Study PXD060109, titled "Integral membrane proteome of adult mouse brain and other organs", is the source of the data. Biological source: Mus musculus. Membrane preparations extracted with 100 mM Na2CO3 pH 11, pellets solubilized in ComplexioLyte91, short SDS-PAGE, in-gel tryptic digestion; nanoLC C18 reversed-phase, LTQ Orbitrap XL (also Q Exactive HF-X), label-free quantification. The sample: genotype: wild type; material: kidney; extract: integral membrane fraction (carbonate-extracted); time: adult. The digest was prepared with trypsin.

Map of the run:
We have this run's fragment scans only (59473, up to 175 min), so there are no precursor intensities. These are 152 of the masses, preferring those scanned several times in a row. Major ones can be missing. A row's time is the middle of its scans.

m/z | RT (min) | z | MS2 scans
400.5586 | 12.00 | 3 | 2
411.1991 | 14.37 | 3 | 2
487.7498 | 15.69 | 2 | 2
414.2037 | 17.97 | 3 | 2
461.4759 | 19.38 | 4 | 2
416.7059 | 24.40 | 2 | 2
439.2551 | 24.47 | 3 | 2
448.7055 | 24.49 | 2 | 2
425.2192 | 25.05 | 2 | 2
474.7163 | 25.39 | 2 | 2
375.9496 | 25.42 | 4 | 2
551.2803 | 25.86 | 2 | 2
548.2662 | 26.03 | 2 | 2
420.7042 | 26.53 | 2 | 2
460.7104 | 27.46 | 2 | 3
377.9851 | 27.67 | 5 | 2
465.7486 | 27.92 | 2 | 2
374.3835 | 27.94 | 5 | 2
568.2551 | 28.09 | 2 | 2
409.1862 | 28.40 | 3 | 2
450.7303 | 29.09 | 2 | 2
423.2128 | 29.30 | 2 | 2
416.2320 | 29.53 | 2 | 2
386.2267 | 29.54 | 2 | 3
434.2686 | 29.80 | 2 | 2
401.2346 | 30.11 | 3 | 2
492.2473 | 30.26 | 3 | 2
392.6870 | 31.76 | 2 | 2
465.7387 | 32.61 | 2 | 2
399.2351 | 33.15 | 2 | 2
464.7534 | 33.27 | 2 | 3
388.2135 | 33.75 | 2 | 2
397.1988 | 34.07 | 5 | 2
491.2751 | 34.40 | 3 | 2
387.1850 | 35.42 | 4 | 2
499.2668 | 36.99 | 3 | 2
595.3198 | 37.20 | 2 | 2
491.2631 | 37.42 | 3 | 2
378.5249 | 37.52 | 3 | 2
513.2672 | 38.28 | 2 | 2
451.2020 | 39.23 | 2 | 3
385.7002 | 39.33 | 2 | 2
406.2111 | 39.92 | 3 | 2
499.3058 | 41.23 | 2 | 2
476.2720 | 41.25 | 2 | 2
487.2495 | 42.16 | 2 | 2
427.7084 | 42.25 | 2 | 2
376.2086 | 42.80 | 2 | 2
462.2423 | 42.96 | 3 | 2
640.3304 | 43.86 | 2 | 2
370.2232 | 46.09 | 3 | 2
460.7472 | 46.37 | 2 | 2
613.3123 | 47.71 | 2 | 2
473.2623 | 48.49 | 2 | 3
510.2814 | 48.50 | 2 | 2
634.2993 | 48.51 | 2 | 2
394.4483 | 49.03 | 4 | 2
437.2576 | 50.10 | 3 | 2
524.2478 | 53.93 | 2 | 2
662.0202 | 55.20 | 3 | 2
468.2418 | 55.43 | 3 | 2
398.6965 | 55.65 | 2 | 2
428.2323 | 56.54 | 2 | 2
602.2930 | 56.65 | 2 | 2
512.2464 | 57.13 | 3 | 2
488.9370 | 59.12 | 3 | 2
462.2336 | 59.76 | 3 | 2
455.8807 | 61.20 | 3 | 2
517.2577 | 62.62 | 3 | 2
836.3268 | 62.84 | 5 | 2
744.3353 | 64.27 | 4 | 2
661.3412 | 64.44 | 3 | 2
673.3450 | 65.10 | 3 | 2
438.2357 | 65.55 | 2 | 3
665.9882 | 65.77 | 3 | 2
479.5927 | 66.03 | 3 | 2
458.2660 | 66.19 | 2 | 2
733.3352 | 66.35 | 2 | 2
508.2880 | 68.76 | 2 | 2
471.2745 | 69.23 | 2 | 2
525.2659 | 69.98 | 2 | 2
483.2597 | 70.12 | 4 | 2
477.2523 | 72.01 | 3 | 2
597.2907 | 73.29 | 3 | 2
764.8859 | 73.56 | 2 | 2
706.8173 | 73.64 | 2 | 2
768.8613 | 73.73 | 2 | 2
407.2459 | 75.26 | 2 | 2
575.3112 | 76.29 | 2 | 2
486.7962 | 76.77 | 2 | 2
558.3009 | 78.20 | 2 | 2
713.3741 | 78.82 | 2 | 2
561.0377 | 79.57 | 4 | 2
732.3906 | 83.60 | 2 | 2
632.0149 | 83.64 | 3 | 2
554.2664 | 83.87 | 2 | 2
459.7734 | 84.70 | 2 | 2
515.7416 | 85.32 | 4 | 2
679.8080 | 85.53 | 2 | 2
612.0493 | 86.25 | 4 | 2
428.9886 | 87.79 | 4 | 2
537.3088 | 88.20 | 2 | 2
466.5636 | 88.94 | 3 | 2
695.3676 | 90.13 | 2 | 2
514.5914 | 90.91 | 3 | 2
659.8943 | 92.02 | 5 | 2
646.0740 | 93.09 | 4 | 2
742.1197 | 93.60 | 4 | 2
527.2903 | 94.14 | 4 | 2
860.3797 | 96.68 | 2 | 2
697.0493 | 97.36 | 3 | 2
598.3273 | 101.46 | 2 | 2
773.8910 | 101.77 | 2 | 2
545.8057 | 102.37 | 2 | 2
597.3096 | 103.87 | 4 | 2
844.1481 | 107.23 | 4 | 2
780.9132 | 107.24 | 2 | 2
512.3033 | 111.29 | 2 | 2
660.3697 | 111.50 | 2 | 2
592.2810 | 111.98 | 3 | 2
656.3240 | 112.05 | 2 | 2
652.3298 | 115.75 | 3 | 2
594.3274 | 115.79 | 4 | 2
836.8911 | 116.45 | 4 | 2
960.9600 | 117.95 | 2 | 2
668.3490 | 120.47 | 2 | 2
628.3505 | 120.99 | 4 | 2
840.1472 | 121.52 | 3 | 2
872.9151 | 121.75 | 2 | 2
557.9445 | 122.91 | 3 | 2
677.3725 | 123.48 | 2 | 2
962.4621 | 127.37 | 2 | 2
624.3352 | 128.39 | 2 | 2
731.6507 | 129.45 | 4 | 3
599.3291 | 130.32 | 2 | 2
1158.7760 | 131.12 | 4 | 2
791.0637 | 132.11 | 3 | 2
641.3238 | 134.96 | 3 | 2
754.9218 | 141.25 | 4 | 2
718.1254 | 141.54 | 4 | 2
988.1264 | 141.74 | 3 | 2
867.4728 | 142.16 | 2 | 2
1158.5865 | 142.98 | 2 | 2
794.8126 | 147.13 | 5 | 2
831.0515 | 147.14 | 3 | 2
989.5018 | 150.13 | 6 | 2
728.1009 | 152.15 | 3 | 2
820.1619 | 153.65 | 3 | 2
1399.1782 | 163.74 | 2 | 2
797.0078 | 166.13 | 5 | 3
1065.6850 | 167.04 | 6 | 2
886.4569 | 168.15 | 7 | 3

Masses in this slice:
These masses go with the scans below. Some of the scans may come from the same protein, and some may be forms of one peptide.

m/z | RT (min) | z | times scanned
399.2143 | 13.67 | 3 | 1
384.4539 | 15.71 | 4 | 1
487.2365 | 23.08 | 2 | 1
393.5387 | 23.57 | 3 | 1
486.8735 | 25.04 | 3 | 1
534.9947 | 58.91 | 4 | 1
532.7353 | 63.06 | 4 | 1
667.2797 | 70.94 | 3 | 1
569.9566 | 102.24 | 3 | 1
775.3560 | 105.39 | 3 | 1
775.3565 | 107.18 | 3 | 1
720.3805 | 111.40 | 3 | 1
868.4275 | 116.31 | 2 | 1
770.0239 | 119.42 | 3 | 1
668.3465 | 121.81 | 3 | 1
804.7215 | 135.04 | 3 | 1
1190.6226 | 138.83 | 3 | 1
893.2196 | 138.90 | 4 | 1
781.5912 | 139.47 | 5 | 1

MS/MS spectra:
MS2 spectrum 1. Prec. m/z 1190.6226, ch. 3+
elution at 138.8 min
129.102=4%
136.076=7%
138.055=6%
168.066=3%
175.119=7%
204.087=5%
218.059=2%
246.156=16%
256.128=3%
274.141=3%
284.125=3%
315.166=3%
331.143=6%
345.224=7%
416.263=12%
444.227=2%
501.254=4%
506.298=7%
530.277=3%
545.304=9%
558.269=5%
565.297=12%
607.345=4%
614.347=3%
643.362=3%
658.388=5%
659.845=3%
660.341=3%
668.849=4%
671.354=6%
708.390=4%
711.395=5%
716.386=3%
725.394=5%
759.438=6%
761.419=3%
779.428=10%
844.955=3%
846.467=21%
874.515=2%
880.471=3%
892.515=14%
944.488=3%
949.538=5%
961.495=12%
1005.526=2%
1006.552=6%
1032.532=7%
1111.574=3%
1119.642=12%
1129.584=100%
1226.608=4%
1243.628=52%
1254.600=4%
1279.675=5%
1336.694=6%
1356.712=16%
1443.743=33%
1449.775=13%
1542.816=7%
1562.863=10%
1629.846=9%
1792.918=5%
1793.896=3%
ID: KTYITTALGGIC[+57.0215]GIIGSAYSVSLNPADSTLEAVAR
Certainty: 0.99
Identified fragments: y11 (1129.58), y12 (1243.63), y14 (1443.74), y8 (846.47), y2 (246.16), y13 (1356.71), b8 (892.52), b14 (1449.78), b11 (1119.64), y4 (416.26), y9 (961.50), y11(2+) (565.30), b7 (779.43), b15 (1562.86), y5 (545.30), y16 (1629.85), immonium Y (136.08), y3 (345.22), y10 (1032.53), y1 (175.12), y15 (1542.82), b4 (506.30), b13 (1336.69), b10 (1006.55), internal GIC[+57.0215] (331.14), y7 (759.44), y17 (1792.92), y6 (658.39), b9 (949.54), b14(2+) (725.39), b12 (1279.68), y12-NH3 (1226.61), b13(2+) (668.85), b6 (708.39), b5 (607.35), y11-H2O (1111.57), internal SLN (315.17), b14-H2O(2+) (716.39), b7-H2O (761.42), b13-NH3(2+) (660.34), b17-H2O(2+) (844.96), internal TTA-H2O (256.13), b18-H2O(2+) (880.47), internal TTA (274.14), internal PAD (284.13), b13-H2O(2+) (659.85), internal IC[+57.0215]GI (444.23), b20-H2O(2+) (1005.53), internal C[+57.0215]G (218.06)

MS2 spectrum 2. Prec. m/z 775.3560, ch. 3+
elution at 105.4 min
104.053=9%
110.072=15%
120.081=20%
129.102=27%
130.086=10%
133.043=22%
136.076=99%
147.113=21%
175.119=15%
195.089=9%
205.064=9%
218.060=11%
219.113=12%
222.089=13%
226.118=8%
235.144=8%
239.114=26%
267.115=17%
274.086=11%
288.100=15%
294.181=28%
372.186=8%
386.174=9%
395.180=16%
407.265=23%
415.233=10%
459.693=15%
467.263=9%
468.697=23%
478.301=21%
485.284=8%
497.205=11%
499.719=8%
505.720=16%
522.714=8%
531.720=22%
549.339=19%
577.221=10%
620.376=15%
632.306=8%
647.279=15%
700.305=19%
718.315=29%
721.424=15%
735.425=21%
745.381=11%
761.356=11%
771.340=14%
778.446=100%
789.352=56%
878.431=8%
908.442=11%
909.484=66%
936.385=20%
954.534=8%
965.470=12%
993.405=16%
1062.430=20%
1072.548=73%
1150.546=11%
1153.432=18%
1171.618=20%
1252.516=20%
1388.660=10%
ID: THSYGTAAM[+15.9949]GC[+57.0215]VYMGTAAALFK
Certainty: 0.99
Identified fragments: y8 (778.45), immonium Y (136.08), y10 (1072.55), y9 (909.48), b8 (789.35), b7 (718.32), y2 (294.18), y1-H2O (129.10), b2 (239.11), y3 (407.27), b9(2+) (468.70), immonium C(cam) (133.04), y1 (147.11), y4 (478.30), y11 (1171.62), b9 (936.39), immonium F (120.08), b12 (1252.52), y5 (549.34), b7-H2O (700.31), b11 (1153.43), b8(2+) (395.18), b10 (993.41), immonium H (110.07), y6 (620.38), b9-H2O(2+) (459.69), b6 (647.28), y7 (721.42), b8-H2O (771.34), b10(2+) (497.21), a8 (761.36), internal GC[+57.0215] (218.06), y13 (1388.66), b11(2+) (577.22), y1-NH3 (130.09), immonium M (104.05), internal M[+15.9949]G (205.06), b8-H2O(2+) (386.17)

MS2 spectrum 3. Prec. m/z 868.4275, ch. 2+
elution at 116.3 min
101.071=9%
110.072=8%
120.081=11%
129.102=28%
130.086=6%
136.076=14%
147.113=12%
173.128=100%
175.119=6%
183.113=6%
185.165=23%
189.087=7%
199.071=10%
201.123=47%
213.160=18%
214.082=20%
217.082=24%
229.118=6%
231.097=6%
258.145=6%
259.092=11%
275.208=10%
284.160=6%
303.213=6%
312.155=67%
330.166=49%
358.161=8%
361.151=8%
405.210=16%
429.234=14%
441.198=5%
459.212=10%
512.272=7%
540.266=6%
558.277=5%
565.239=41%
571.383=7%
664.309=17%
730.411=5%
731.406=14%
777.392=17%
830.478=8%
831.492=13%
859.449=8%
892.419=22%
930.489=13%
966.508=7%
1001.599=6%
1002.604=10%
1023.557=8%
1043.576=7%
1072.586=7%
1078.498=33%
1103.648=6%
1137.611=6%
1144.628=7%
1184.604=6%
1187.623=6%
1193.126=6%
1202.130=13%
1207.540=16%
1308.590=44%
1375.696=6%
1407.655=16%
ID: [+27.9949]-GQFSTDELVAEVEKR
Certainty: 0.35
Runners-up: something else (confidence 0.65)
Identified fragments: b2 (214.08), y6 (731.41), immonium F (120.08), immonium Q (101.07), y7 (830.48), b3 (361.15), y9 (1072.59), y12 (1375.70), y1 (175.12), y10 (1187.62), y2 (303.21)

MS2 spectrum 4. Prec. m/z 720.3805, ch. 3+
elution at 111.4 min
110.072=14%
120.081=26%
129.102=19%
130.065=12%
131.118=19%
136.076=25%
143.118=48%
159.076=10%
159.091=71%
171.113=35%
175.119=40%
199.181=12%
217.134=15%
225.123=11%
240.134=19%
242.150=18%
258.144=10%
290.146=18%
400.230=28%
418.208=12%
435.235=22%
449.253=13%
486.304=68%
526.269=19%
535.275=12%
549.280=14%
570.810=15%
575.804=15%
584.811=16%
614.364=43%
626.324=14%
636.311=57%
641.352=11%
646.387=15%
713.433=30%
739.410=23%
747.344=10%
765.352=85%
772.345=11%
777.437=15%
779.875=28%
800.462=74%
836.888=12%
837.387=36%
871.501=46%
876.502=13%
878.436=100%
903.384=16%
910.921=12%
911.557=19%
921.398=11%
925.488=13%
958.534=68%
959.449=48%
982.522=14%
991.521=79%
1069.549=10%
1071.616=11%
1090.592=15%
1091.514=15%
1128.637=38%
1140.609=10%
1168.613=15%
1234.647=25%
ID: RKDPELWGSVLLESNPYR
Certainty: 0.99
Identified fragments: y7 (878.44), y6 (765.35), y8 (991.52), immonium W (159.09), y5 (636.31), y1 (175.12), b3 (400.23), immonium Y (136.08), y11 (1234.65), b6 (739.41), y3 (435.24), b9-H2O(2+) (526.27), b10(2+) (584.81), y9 (1090.59), b10-H2O(2+) (575.80), b10 (1168.61), b5 (626.32), y4 (549.28), b7 (925.49), b9(2+) (535.28), y3-NH3 (418.21), b11(2+) (641.35), b9 (1069.55), a10 (1140.61), y6-H2O (747.34)
Probably mixed in: AVSASDTGTMLGLSASVQPLTR [z=3] - b2 (171.11), b3 (258.14), y4 (486.30), y5 (614.36), y6 (713.43), y7 (800.46), y8 (871.50), b10 (921.40), y9 (958.53), y10 (1071.62), y11 (1128.64)

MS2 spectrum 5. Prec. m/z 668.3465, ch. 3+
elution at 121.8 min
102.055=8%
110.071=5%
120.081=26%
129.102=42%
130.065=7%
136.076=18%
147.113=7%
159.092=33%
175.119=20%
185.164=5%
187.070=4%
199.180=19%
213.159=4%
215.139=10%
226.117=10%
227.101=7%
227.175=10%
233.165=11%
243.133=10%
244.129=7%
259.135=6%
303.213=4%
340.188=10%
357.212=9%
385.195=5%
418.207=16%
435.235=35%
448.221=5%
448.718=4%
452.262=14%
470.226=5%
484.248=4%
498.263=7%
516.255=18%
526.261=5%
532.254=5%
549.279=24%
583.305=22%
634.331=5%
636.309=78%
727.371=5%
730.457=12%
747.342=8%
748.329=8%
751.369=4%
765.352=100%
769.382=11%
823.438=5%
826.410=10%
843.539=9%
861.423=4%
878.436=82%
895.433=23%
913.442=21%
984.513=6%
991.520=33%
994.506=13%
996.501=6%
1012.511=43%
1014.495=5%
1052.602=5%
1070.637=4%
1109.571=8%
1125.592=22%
Compared with scan 4, this peptide measures about 156.10 Da lighter. Recurring here: scan 4's y1, y3, y4, y5, y6, y7 and y8. Moved by the same mass: scan 4's b3 to 244.13 (b2 here), b5 to 470.23 (b4 here), b6 to 583.31 (b5 here), b7 to 769.38 (b6 here), b9 to 913.44 (b8 here).
ID: KDPELWGSVLLESNPYR
Certainty: 0.99
Identified fragments: y6 (765.35), y7 (878.44), y5 (636.31), b9 (1012.51), y3 (435.24), y8 (991.52), immonium W (159.09), y4 (549.28), b8-H2O (895.43), b10 (1125.59), b5 (583.31), b8 (913.44), y1 (175.12), internal LL-CO (199.18), immonium Y (136.08), y3-NH3 (418.21), b9-H2O (994.51), b6 (769.38), internal LL (227.18), internal EL-CO (215.14), internal PEL (340.19), internal EL (243.13), b7 (826.41), b2-H2O (226.12), internal GSVL (357.21), y6-NH3 (748.33), immonium E (102.06), y6-H2O (747.34), b2-NH3 (227.10), b2 (244.13), a9 (984.51), b6(2+) (385.20), internal VL-CO (185.16), b4 (470.23), y4-NH3 (532.25), internal PELW (526.26), b8-H2O(2+) (448.22), b6-H2O (751.37), internal VL (213.16)

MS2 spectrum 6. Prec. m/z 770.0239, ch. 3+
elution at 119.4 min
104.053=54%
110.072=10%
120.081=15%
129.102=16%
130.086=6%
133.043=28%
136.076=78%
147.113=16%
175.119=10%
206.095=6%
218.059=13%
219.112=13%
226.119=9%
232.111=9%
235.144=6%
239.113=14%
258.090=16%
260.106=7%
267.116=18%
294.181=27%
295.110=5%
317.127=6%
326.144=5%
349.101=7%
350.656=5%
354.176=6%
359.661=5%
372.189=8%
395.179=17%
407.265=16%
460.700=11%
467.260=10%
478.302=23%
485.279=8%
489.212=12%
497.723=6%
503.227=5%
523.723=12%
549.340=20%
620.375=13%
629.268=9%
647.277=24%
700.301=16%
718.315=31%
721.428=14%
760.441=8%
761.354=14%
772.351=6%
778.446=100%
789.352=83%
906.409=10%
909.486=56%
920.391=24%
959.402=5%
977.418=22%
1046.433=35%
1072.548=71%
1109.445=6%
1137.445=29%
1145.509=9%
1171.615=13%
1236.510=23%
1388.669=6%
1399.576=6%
Against scan 2, this peptide measures about 16.00 Da lighter. Shared peaks include that scan's y5, y6, y7, y8, y9, y10, y11 and y13. Shifted by that mass, divided by the ion's charge: scan 2's b9 to 920.39, b9(2+) to 460.70, b10 to 977.42, b11 to 1137.45, b12 to 1236.51.
ID: THSYGTAAMGC[+57.0215]VYMGTAAALFK
Certainty: 0.99
Identified fragments: y8 (778.45), b8 (789.35), immonium Y (136.08), y10 (1072.55), y9 (909.49), immonium M (104.05), b7 (718.32), b11 (1137.45), immonium C(cam) (133.04), y2 (294.18), b6 (647.28), b9 (920.39), b12 (1236.51), y4 (478.30), b10 (977.42), y5 (549.34), internal YM-CO (267.12), b8(2+) (395.18), y3 (407.27), y1 (147.11), y1-H2O (129.10), immonium F (120.08), b2 (239.11), y7 (721.43), a8 (761.35), internal GC[+57.0215] (218.06), y11 (1171.62), y6 (620.38), b4 (489.21), b9(2+) (460.70), immonium H (110.07), internal C[+57.0215]V-CO (232.11), b6-H2O (629.27), y8-H2O (760.44), internal C[+57.0215]V (260.11), internal MGC[+57.0215] (349.10), a11 (1109.45), y1-NH3 (130.09), b13 (1399.58), y13 (1388.67), internal GC[+57.0215]V (317.13), b7(2+) (359.66), internal YM (295.11), b7-H2O(2+) (350.66), b3 (326.14), b10-H2O (959.40)

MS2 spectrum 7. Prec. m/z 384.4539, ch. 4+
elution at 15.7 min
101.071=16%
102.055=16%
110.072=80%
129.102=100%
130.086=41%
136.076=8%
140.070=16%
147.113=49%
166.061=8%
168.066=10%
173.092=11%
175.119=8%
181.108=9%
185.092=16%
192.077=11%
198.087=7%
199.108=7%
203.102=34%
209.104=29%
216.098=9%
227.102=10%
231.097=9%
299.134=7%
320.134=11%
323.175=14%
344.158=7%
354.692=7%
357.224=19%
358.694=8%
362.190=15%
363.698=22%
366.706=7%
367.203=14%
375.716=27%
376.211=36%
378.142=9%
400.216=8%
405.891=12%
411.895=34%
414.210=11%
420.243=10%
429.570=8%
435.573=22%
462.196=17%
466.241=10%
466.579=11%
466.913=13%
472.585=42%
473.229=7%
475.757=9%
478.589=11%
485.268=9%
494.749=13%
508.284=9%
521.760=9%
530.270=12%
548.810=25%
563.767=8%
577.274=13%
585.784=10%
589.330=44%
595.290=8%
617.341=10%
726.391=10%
ID: TEAHKEIHSQQVK
Certainty: 0.99
Identified fragments: y1-H2O (129.10), immonium H (110.07), y1 (147.11), y5 (589.33), y1-NH3 (130.09), y10(3+) (411.90), a2 (203.10), y9(2+) (548.81), y11(3+) (435.57), y6(2+) (363.70), immonium Q (101.07), immonium E (102.06), y12(3+) (478.59), internal EAHK (466.24), y7(2+) (420.24), y6 (726.39), y10(2+) (617.34), y4-NH3 (485.27), b2 (231.10), y8-H2O(2+) (475.76), internal HKEI (508.28), y6-H2O(2+) (354.69), internal SQQ (344.16)

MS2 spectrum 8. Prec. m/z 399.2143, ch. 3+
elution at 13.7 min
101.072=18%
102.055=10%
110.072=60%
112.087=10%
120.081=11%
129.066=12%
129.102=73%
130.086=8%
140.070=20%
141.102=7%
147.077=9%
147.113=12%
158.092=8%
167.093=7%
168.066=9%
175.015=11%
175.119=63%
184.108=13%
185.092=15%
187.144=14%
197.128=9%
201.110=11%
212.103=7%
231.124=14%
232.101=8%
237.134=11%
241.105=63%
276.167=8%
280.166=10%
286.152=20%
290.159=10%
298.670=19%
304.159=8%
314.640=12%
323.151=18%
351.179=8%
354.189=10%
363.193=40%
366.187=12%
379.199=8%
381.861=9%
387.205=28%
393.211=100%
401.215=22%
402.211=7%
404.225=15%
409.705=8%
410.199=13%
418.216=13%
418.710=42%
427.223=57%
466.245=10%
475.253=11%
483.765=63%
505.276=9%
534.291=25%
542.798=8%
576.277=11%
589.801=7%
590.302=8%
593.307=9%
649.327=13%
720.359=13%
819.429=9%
ID: QTLQEQHRR
Certainty: 0.99
Identified fragments: precursor-H2O(3+) (393.21), y1 (175.12), y7(2+) (483.77), immonium H (110.07), y6(2+) (427.22), y6-NH3(2+) (418.71), y5(2+) (363.19), y8(2+) (534.29), y4(2+) (298.67), a1 (101.07), y6-H2O(2+) (418.22), y7-NH3(2+) (475.25), immonium E (102.06), y5-H2O(2+) (354.19), y4-NH3(2+) (290.16), immonium R-NH3 (112.09), y1-NH3 (158.09), b2-H2O (212.10)
Probably mixed in: IKHVAGSTQTR [z=3] - y2 (276.17), y3 (404.23), y4 (505.28), y6 (649.33), y7 (720.36), y8 (819.43)

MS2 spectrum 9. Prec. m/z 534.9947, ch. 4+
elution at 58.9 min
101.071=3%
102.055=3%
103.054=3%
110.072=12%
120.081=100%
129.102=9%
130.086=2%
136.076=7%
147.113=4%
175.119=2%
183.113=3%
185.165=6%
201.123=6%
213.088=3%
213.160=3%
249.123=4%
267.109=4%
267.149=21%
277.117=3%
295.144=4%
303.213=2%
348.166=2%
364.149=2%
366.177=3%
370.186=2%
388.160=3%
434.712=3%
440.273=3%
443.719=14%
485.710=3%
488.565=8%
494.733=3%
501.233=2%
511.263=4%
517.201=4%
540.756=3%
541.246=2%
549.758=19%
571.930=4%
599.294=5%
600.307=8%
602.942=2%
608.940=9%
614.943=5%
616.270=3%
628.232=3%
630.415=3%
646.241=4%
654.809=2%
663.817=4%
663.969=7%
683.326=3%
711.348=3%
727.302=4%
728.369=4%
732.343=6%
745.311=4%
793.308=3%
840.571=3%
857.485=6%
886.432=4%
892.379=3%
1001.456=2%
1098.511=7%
ID: FFESYHEVPDGTQC[+57.0215]HRK
Certainty: 0.99
Identified fragments: immonium F (120.08), a2 (267.15), y9(2+) (549.76), y7(2+) (443.72), immonium H (110.07), y1-H2O (129.10), y12(3+) (488.57), y4 (600.31), y9 (1098.51), immonium Y (136.08), y16(3+) (663.97), y12(2+) (732.34), y15(3+) (614.94), y10(2+) (599.29), y11(2+) (663.82), internal ESYH (517.20), y5 (728.37), internal FE-CO (249.12), y1 (147.11), internal HE (267.11), b2 (295.14), y7 (886.43), y14(3+) (571.93), internal FE (277.12), immonium Q (101.07), y3 (440.27), internal PD (213.09), immonium E (102.06), internal SYH (388.16), y7-H2O(2+) (434.71), y9-H2O(2+) (540.76), internal HEV (366.18), internal HEV-H2O (348.17), y8 (1001.46), y2 (303.21), y1-NH3 (130.09), y9-NH3(2+) (541.25), internal FES (364.15), y8(2+) (501.23), y11-H2O(2+) (654.81)

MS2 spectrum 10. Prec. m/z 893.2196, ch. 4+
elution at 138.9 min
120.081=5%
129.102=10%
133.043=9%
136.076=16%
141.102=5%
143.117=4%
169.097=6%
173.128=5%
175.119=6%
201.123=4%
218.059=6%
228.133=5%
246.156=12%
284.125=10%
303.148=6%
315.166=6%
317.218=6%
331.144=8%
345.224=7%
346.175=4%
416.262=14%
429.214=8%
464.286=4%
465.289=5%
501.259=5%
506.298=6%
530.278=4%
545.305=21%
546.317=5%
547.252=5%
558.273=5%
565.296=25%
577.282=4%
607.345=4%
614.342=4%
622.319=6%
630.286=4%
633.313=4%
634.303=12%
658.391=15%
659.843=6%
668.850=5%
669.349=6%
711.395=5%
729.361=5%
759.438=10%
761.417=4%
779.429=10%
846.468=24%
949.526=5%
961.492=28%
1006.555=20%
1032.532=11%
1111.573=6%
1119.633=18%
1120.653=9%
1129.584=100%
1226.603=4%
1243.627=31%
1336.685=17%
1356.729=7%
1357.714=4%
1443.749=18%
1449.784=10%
Same neutral mass as scan 1, in a different charge state and at about the same time. Recurring here: that scan's y7, y8, y9, y10, y11, y11(2+), y12 and y14.
ID: KTYITTALGGIC[+57.0215]GIIGSAYSVSLNPADSTLEAVAR
Certainty: 0.99
Identified fragments: y11 (1129.58), y12 (1243.63), y9 (961.49), y11(2+) (565.30), y8 (846.47), y5 (545.31), b10 (1006.56), b11 (1119.63), y14 (1443.75), b13 (1336.69), immonium Y (136.08), y6 (658.39), y4 (416.26), y2 (246.16), y10 (1032.53), y7 (759.44), b7 (779.43), b14 (1449.78), internal PAD (284.13), immonium C(cam) (133.04), internal GIC[+57.0215] (331.14), y3 (345.22), y11-H2O (1111.57), internal C[+57.0215]G (218.06), y1 (175.12), internal SLN (315.17), b4 (506.30), y12(2+) (622.32), b13-H2O(2+) (659.84), b13(2+)+i (669.35), internal PA (169.10), b9 (949.53), internal LN (228.13), b13(2+) (668.85), internal PA-CO (141.10), internal SL-CO (173.13), internal SL (201.12), b5 (607.35), y12-NH3 (1226.60), b7-H2O (761.42)

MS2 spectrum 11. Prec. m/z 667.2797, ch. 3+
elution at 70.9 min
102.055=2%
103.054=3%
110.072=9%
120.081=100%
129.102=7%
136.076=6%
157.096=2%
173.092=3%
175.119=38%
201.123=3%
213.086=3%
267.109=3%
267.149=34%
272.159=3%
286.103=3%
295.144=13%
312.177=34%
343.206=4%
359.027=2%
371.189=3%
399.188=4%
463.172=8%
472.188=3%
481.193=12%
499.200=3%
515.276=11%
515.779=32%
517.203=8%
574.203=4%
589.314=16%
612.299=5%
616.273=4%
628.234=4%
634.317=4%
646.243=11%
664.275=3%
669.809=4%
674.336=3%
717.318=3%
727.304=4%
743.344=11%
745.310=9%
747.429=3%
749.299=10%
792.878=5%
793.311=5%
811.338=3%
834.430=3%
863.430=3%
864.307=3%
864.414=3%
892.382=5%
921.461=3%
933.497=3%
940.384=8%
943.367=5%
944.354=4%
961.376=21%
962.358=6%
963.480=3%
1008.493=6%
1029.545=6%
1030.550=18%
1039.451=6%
Relative to scan 9, this peptide measures about 137.13 Da lighter. Recurring here: scan 9's b2. Moved by the same mass, divided by the ion's charge: that scan's y4 to 463.17 (y3 here), y7 to 749.30 (y6 here), y9 to 961.38 (y8 here), y9(2+) to 481.19 (y8(2+) here).
ID: FFESYHEVPDGTQC[+47.9847]HR
Certainty: 0.90
Identified fragments: immonium F (120.08), y1 (175.12), y2 (312.18), a2 (267.15), y8 (961.38), b2 (295.14), y8(2+) (481.19), y6 (749.30), y12(2+) (745.31), immonium H (110.07), y3 (463.17), internal ESYH (517.20), b7 (940.38), immonium Y (136.08), b8 (1039.45), y8-H2O (943.37), y4-NH3 (574.20), y8-NH3 (944.35), internal HE (267.11), internal PD (213.09), y8-H2O(2+) (472.19), b6 (811.34), immonium E (102.06)

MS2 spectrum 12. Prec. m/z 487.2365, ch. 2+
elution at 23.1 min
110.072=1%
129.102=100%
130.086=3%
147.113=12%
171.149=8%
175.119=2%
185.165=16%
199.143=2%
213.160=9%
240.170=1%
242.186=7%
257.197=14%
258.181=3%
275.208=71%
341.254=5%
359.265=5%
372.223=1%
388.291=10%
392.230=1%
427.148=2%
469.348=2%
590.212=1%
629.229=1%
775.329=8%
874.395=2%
ID: VVGKYC[+47.9847]EK
Certainty: 0.40
Runners-up: something else (confidence 0.60)
Identified fragments: y1-H2O (129.10), y1 (147.11), a2 (171.15), y6 (775.33), y1-NH3 (130.09), y7 (874.40), y3 (427.15), b2 (199.14), y4 (590.21)

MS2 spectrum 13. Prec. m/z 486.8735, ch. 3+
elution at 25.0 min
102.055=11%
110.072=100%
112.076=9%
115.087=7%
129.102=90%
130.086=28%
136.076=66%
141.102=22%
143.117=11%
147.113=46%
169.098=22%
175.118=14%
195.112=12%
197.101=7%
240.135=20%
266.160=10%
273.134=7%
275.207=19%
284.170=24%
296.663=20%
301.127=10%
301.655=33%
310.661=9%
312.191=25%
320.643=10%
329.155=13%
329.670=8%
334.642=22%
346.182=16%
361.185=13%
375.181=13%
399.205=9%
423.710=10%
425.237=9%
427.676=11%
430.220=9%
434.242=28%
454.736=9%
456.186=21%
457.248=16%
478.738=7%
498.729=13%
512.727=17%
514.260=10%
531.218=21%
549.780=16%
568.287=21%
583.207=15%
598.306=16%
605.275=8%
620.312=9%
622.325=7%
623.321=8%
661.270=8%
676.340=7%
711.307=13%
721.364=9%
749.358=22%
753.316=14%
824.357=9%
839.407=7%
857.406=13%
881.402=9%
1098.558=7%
ID: HYTEHADGLC[+47.9847]HK
Certainty: 0.90
Identified fragments: immonium H (110.07), y1-H2O (129.10), immonium Y (136.08), y1 (147.11), y1-NH3 (130.09), y2 (284.17), b5(2+) (334.64), b8(2+) (456.19), b4 (531.22), b9(2+) (512.73), b7(2+) (427.68), immonium E (102.06), b2 (301.13), y2-H2O (266.16), y11(2+) (661.27), y5 (605.28), a2 (273.13)

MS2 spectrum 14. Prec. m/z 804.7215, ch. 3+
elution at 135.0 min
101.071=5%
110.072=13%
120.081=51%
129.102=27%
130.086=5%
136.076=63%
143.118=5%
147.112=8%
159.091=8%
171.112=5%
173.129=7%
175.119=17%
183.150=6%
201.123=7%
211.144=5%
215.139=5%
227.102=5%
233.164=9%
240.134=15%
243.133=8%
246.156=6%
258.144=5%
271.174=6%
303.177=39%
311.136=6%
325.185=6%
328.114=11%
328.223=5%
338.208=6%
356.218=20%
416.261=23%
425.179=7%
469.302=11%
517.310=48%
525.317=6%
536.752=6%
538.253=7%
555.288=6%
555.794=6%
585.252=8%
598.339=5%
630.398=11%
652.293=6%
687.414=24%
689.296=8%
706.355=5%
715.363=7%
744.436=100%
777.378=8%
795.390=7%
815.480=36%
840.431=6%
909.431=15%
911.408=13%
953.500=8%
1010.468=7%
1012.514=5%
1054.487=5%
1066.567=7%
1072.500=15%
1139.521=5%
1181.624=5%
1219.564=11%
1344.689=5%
ID: EKPDDPLNYFIGGC[+47.9847]AGGLTLGAR
Certainty: 0.85
Runners-up: something else (confidence 0.15)
Identified fragments: y8 (744.44), immonium Y (136.08), immonium F (120.08), y5 (517.31), y3 (303.18), y9 (815.48), y7 (687.41), y4 (416.26), y1 (175.12), b9 (1072.50), b8 (909.43), b2-H2O (240.13), internal PDD (328.11), b10 (1219.56), y6 (630.40), b5 (585.25), b7-H2O (777.38), b7 (795.39), internal PDDPL (538.25), y2 (246.16), internal PL-CO (183.15), internal PDDPLN (652.29), internal PLN (325.19), b9(2+) (536.75), b2 (258.14), internal PL (211.14), internal IG (171.11), b4-NH3(2+) (227.10), b9-H2O (1054.49), internal IG-CO (143.12), internal LTL (328.22), internal LT (215.14)

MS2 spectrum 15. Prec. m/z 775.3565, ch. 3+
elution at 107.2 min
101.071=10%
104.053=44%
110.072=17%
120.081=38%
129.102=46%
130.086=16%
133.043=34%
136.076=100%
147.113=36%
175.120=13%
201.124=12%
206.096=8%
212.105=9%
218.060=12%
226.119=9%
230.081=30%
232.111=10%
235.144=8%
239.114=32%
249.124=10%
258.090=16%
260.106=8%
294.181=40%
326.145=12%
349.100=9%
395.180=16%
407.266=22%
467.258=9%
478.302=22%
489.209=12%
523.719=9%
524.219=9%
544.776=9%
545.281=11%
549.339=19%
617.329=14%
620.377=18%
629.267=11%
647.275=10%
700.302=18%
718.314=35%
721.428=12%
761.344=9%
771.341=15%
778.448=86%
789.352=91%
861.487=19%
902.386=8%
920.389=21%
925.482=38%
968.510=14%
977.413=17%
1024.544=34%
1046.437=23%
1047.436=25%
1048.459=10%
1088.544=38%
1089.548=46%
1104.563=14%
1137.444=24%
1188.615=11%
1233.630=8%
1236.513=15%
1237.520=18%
Same precursor as scan 2, but 2 min later. A modification may sit on another residue here, which would move the fragments between the two sites. The peaks in common include scan 2's y1, y2, y3, y4, y5, y6, y7 and y8.
ID: THSYGTAAMGC[+57.0215]VYM[+15.9949]GTAAALFK
Certainty: 0.99
Identified fragments: immonium Y (136.08), b8 (789.35), y8 (778.45), y10+i (1089.55), y1-H2O (129.10), immonium M (104.05), y2 (294.18), immonium F (120.08), y9 (925.48), y10 (1088.54), y1 (147.11), b7 (718.31), y10-CH4SO (1024.54), immonium C(cam) (133.04), b2 (239.11), b11 (1137.44), y4 (478.30), y3 (407.27), b9 (920.39), y9-CH4SO (861.49), y5 (549.34), b12+i (1237.52), y6 (620.38), immonium H (110.07), b10 (977.41), y1-NH3 (130.09), b8(2+) (395.18), b12 (1236.51), b8-H2O (771.34), internal GC[+57.0215] (218.06), b4 (489.21), y7 (721.43), b3 (326.15), b6-H2O (629.27), y10(2+)+i (545.28), internal C[+57.0215]V-CO (232.11), b6 (647.28), y10(2+) (544.78), internal MGC[+57.0215] (349.10), b9-H2O (902.39), internal C[+57.0215]V (260.11)

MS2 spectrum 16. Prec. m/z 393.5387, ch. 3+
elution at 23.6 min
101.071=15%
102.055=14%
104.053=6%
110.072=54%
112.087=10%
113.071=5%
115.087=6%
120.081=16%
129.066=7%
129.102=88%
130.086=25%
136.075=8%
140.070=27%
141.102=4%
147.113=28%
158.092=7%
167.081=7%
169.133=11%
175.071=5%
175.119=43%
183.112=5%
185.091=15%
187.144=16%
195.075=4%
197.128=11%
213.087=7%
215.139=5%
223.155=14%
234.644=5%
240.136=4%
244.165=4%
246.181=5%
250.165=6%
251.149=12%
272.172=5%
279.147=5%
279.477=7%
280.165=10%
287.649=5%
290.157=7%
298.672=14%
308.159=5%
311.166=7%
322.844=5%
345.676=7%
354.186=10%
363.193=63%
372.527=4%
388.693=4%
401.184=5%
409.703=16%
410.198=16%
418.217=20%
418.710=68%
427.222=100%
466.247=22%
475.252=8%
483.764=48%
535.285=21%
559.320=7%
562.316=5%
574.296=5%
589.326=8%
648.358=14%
Relative to scan 8, this peptide measures about 17.03 Da lighter. Recurring here: that scan's y1, y4(2+), y5(2+), y6(2+) and y7(2+).
ID: [-17.0265]-QTLQEQHRR
Certainty: 0.99
Identified fragments: y6(2+) (427.22), y6-NH3(2+) (418.71), y5(2+) (363.19), immonium H (110.07), y7(2+) (483.76), y1 (175.12), y6-H2O(2+) (418.22), internal TL-CO (187.14), a2 (185.09), immonium Q (101.07), immonium E (102.06), y4(2+) (298.67), internal TL-H2O (197.13), y5-H2O(2+) (354.19), immonium R-NH3 (112.09), y7-NH3(2+) (475.25), b2 (213.09), y4-NH3(2+) (290.16), y1-NH3 (158.09), internal TL (215.14), b3-H2O (308.16), y3(2+) (234.64), y7(3+) (322.84), b2-H2O (195.08)

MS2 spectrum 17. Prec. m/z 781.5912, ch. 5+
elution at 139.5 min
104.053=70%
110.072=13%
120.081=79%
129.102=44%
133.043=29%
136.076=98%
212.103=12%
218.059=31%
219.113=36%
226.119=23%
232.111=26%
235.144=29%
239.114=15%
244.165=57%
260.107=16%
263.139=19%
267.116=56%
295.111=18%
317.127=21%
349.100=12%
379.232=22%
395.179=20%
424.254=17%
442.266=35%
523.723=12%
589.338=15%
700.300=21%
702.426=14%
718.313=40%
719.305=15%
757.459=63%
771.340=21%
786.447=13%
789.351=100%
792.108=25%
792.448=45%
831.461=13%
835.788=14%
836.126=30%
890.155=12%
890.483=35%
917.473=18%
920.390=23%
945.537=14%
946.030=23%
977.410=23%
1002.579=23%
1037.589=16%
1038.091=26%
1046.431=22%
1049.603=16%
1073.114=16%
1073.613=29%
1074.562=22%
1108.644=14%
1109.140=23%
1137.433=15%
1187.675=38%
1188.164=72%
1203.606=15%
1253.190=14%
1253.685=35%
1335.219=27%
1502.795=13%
Compared with scan 6, this peptide measures about 1595.87 Da heavier. The peaks in common include that scan's b2, b7, b8, b8(2+), b9, b10 and b11.
ID: THSYGTAAMGC[+57.0215]VYMGTAAALFKIGKLEGWELFPTPK
Certainty: 0.99
Identified fragments: b8 (789.35), immonium Y (136.08), immonium F (120.08), immonium M (104.05), y2 (244.17), internal YM-CO (267.12), y22(3+)+i (792.45), y1-H2O (129.10), b7 (718.31), y22(2+) (1187.68), y24(3+)+i (890.48), y23(2+)+i (1253.69), y4 (442.27), internal GC[+57.0215] (218.06), y23(3+)+i (836.13), immonium C(cam) (133.04), internal VY-CO (235.14), y19(2+)+i (1073.61), internal C[+57.0215]V-CO (232.11), y18(2+)+i (1038.09), y22(3+) (792.11), b9 (920.39), y20(2+)+i (1109.14), b10 (977.41), y9 (1074.56), internal GC[+57.0215]V (317.13), b13(2+) (700.30), b8-H2O (771.34), b8(2+) (395.18), internal VY (263.14), internal YM (295.11), y4-H2O (424.25), internal C[+57.0215]V (260.11), y19(2+) (1073.11), y18(2+) (1037.59), b2 (239.11), y5 (589.34), y10 (1203.61), b11 (1137.43), y6 (702.43), y20(2+) (1108.64), y23(2+) (1253.19), y23(3+) (835.79), y16(2+) (945.54), immonium H (110.07), y7 (831.46), internal MGC[+57.0215] (349.10), y24(3+) (890.16)

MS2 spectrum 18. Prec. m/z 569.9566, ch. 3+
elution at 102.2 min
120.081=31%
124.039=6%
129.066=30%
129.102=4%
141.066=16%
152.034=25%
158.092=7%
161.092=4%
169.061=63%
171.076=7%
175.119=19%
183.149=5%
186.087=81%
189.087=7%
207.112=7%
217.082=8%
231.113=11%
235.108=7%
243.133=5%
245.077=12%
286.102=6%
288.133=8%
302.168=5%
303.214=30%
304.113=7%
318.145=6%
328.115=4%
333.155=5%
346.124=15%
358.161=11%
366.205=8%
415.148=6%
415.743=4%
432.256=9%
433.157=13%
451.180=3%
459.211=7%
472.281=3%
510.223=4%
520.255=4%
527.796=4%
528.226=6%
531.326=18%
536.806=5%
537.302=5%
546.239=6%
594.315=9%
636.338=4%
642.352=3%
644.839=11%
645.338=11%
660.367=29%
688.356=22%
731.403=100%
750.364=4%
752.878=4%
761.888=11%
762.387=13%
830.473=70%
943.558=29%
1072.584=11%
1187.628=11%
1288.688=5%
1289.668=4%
ID: GQFSTDELVAEVEKR
Certainty: 0.99
Identified fragments: y6 (731.40), b2 (186.09), y7 (830.47), b2-NH3 (169.06), immonium F (120.08), y2 (303.21), y8 (943.56), y5 (660.37), y12(2+) (688.36), y1 (175.12), y4 (531.33), internal TDE (346.12), internal STDE (433.16), y13(2+)+i (762.39), internal DE (245.08), y13(2+) (761.89), y10 (1187.63), y11(2+)+i (645.34), internal DEL (358.16), y11(2+) (644.84), y3 (432.26), y10(2+) (594.32), y6(2+) (366.21), internal TD (217.08), internal FS-CO (207.11), internal ST-H2O (171.08), internal STD (304.11), internal ST (189.09), internal TDEL (459.21), internal FS (235.11), a2 (158.09), internal STD-H2O (286.10), b3 (333.16), y9(2+) (536.81), internal EL (243.13), y9-H2O(2+) (527.80), y7(2+) (415.74), y13-H2O(2+) (752.88), internal ST-CO (161.09), internal TDE-H2O (328.12), y8(2+) (472.28), internal FSTD (451.18), y5-H2O (642.35)

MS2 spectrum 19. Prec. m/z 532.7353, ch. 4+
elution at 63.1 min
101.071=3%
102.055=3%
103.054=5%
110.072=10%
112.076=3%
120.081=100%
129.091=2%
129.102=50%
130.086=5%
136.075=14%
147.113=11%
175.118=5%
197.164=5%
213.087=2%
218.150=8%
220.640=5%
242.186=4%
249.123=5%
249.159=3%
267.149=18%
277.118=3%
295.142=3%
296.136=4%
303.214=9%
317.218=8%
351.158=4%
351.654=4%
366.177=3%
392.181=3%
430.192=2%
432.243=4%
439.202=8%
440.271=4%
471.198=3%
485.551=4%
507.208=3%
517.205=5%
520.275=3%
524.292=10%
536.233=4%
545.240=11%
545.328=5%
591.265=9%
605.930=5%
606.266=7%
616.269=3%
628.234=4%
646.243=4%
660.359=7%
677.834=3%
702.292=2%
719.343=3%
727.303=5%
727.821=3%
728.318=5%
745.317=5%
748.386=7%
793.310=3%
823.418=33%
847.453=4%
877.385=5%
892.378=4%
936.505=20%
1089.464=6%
Relative to scan 9, the neutral mass is about 9.04 Da lighter. Recurring here: scan 9's b2, y1, y2 and y3. Shifted by that mass, divided by the ion's charge: scan 9's y4 to 591.27, y7 to 877.39, y7(2+) to 439.20, y9 to 1089.46, y9(2+) to 545.24.
ID: FFESYHEVPDGTQC[+47.9847]HRK
Certainty: 0.90
Identified fragments: immonium F (120.08), y1-H2O (129.10), a2 (267.15), immonium Y (136.08), y1 (147.11), y9(2+) (545.24), immonium H (110.07), y4 (591.27), y2 (303.21), y7(2+) (439.20), y9 (1089.46), internal ESYH (517.21), y1-NH3 (130.09), internal FE-CO (249.12), y3(2+) (220.64), y7 (877.39), y9-H2O(2+) (536.23), y12(3+) (485.55), y3 (440.27), y5-NH3(2+) (351.65), y4(2+) (296.14), immonium E (102.06), b2 (295.14), internal FE (277.12), internal HEV (366.18), immonium Q (101.07), y12(2+) (727.82), y7-H2O(2+) (430.19), internal PD (213.09), y5-NH3 (702.29)

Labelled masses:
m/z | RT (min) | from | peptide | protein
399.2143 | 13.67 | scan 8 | QTLQEQHRR | Plekha7
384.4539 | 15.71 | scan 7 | TEAHKEIHSQQVK | Stx18
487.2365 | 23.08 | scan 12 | VVGKYC[+47.9847]EK (only a guess) | Cltc, if the peptide is right
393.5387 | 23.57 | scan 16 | [-17.0265]-QTLQEQHRR | Plekha7
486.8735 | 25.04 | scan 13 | HYTEHADGLC[+47.9847]HK | Yes1
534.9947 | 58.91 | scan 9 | FFESYHEVPDGTQC[+57.0215]HRK | Ndufa11
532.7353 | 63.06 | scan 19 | FFESYHEVPDGTQC[+47.9847]HRK | Ndufa11
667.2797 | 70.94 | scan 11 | FFESYHEVPDGTQC[+47.9847]HR | Ndufa11
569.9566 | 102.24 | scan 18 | GQFSTDELVAEVEKR | Cltc
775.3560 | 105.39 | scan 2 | THSYGTAAM[+15.9949]GC[+57.0215]VYMGTAAALFK | Ndufa11
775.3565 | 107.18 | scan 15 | THSYGTAAMGC[+57.0215]VYM[+15.9949]GTAAALFK | Ndufa11
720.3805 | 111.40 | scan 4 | RKDPELWGSVLLESNPYR | Cltc
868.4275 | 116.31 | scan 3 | [+27.9949]-GQFSTDELVAEVEKR (only a guess) | Cltc, if the peptide is right
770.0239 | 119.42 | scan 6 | THSYGTAAMGC[+57.0215]VYMGTAAALFK | Ndufa11
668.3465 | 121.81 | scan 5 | KDPELWGSVLLESNPYR | Cltc
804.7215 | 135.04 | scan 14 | EKPDDPLNYFIGGC[+47.9847]AGGLTLGAR | Ndufa11
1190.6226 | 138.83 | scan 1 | KTYITTALGGIC[+57.0215]GIIGSAYSVSLNPADSTLEAVAR | a variant or close relative of Ndufa11
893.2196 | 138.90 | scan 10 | KTYITTALGGIC[+57.0215]GIIGSAYSVSLNPADSTLEAVAR | a variant or close relative of Ndufa11
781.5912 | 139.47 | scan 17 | THSYGTAAMGC[+57.0215]VYMGTAAALFKIGKLEGWELFPTPK | Ndufa11

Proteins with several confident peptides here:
- Scans 1, 2, 6, 9, 10, 11, 14, 15, 17 and 19: 6 peptides of NADH dehydrogenase [ubiquinone] 1 alpha subcomplex subunit 11 (Ndufa11, Q9D8B4) or of its close relatives.
- Scans 4, 5 and 18: 3 peptides of Clathrin heavy chain 1 (Cltc, Q68FD5). These scans cover residues 838-852 and 950-967 of its 1675 residues. Scans 3 and 12 may belong here too.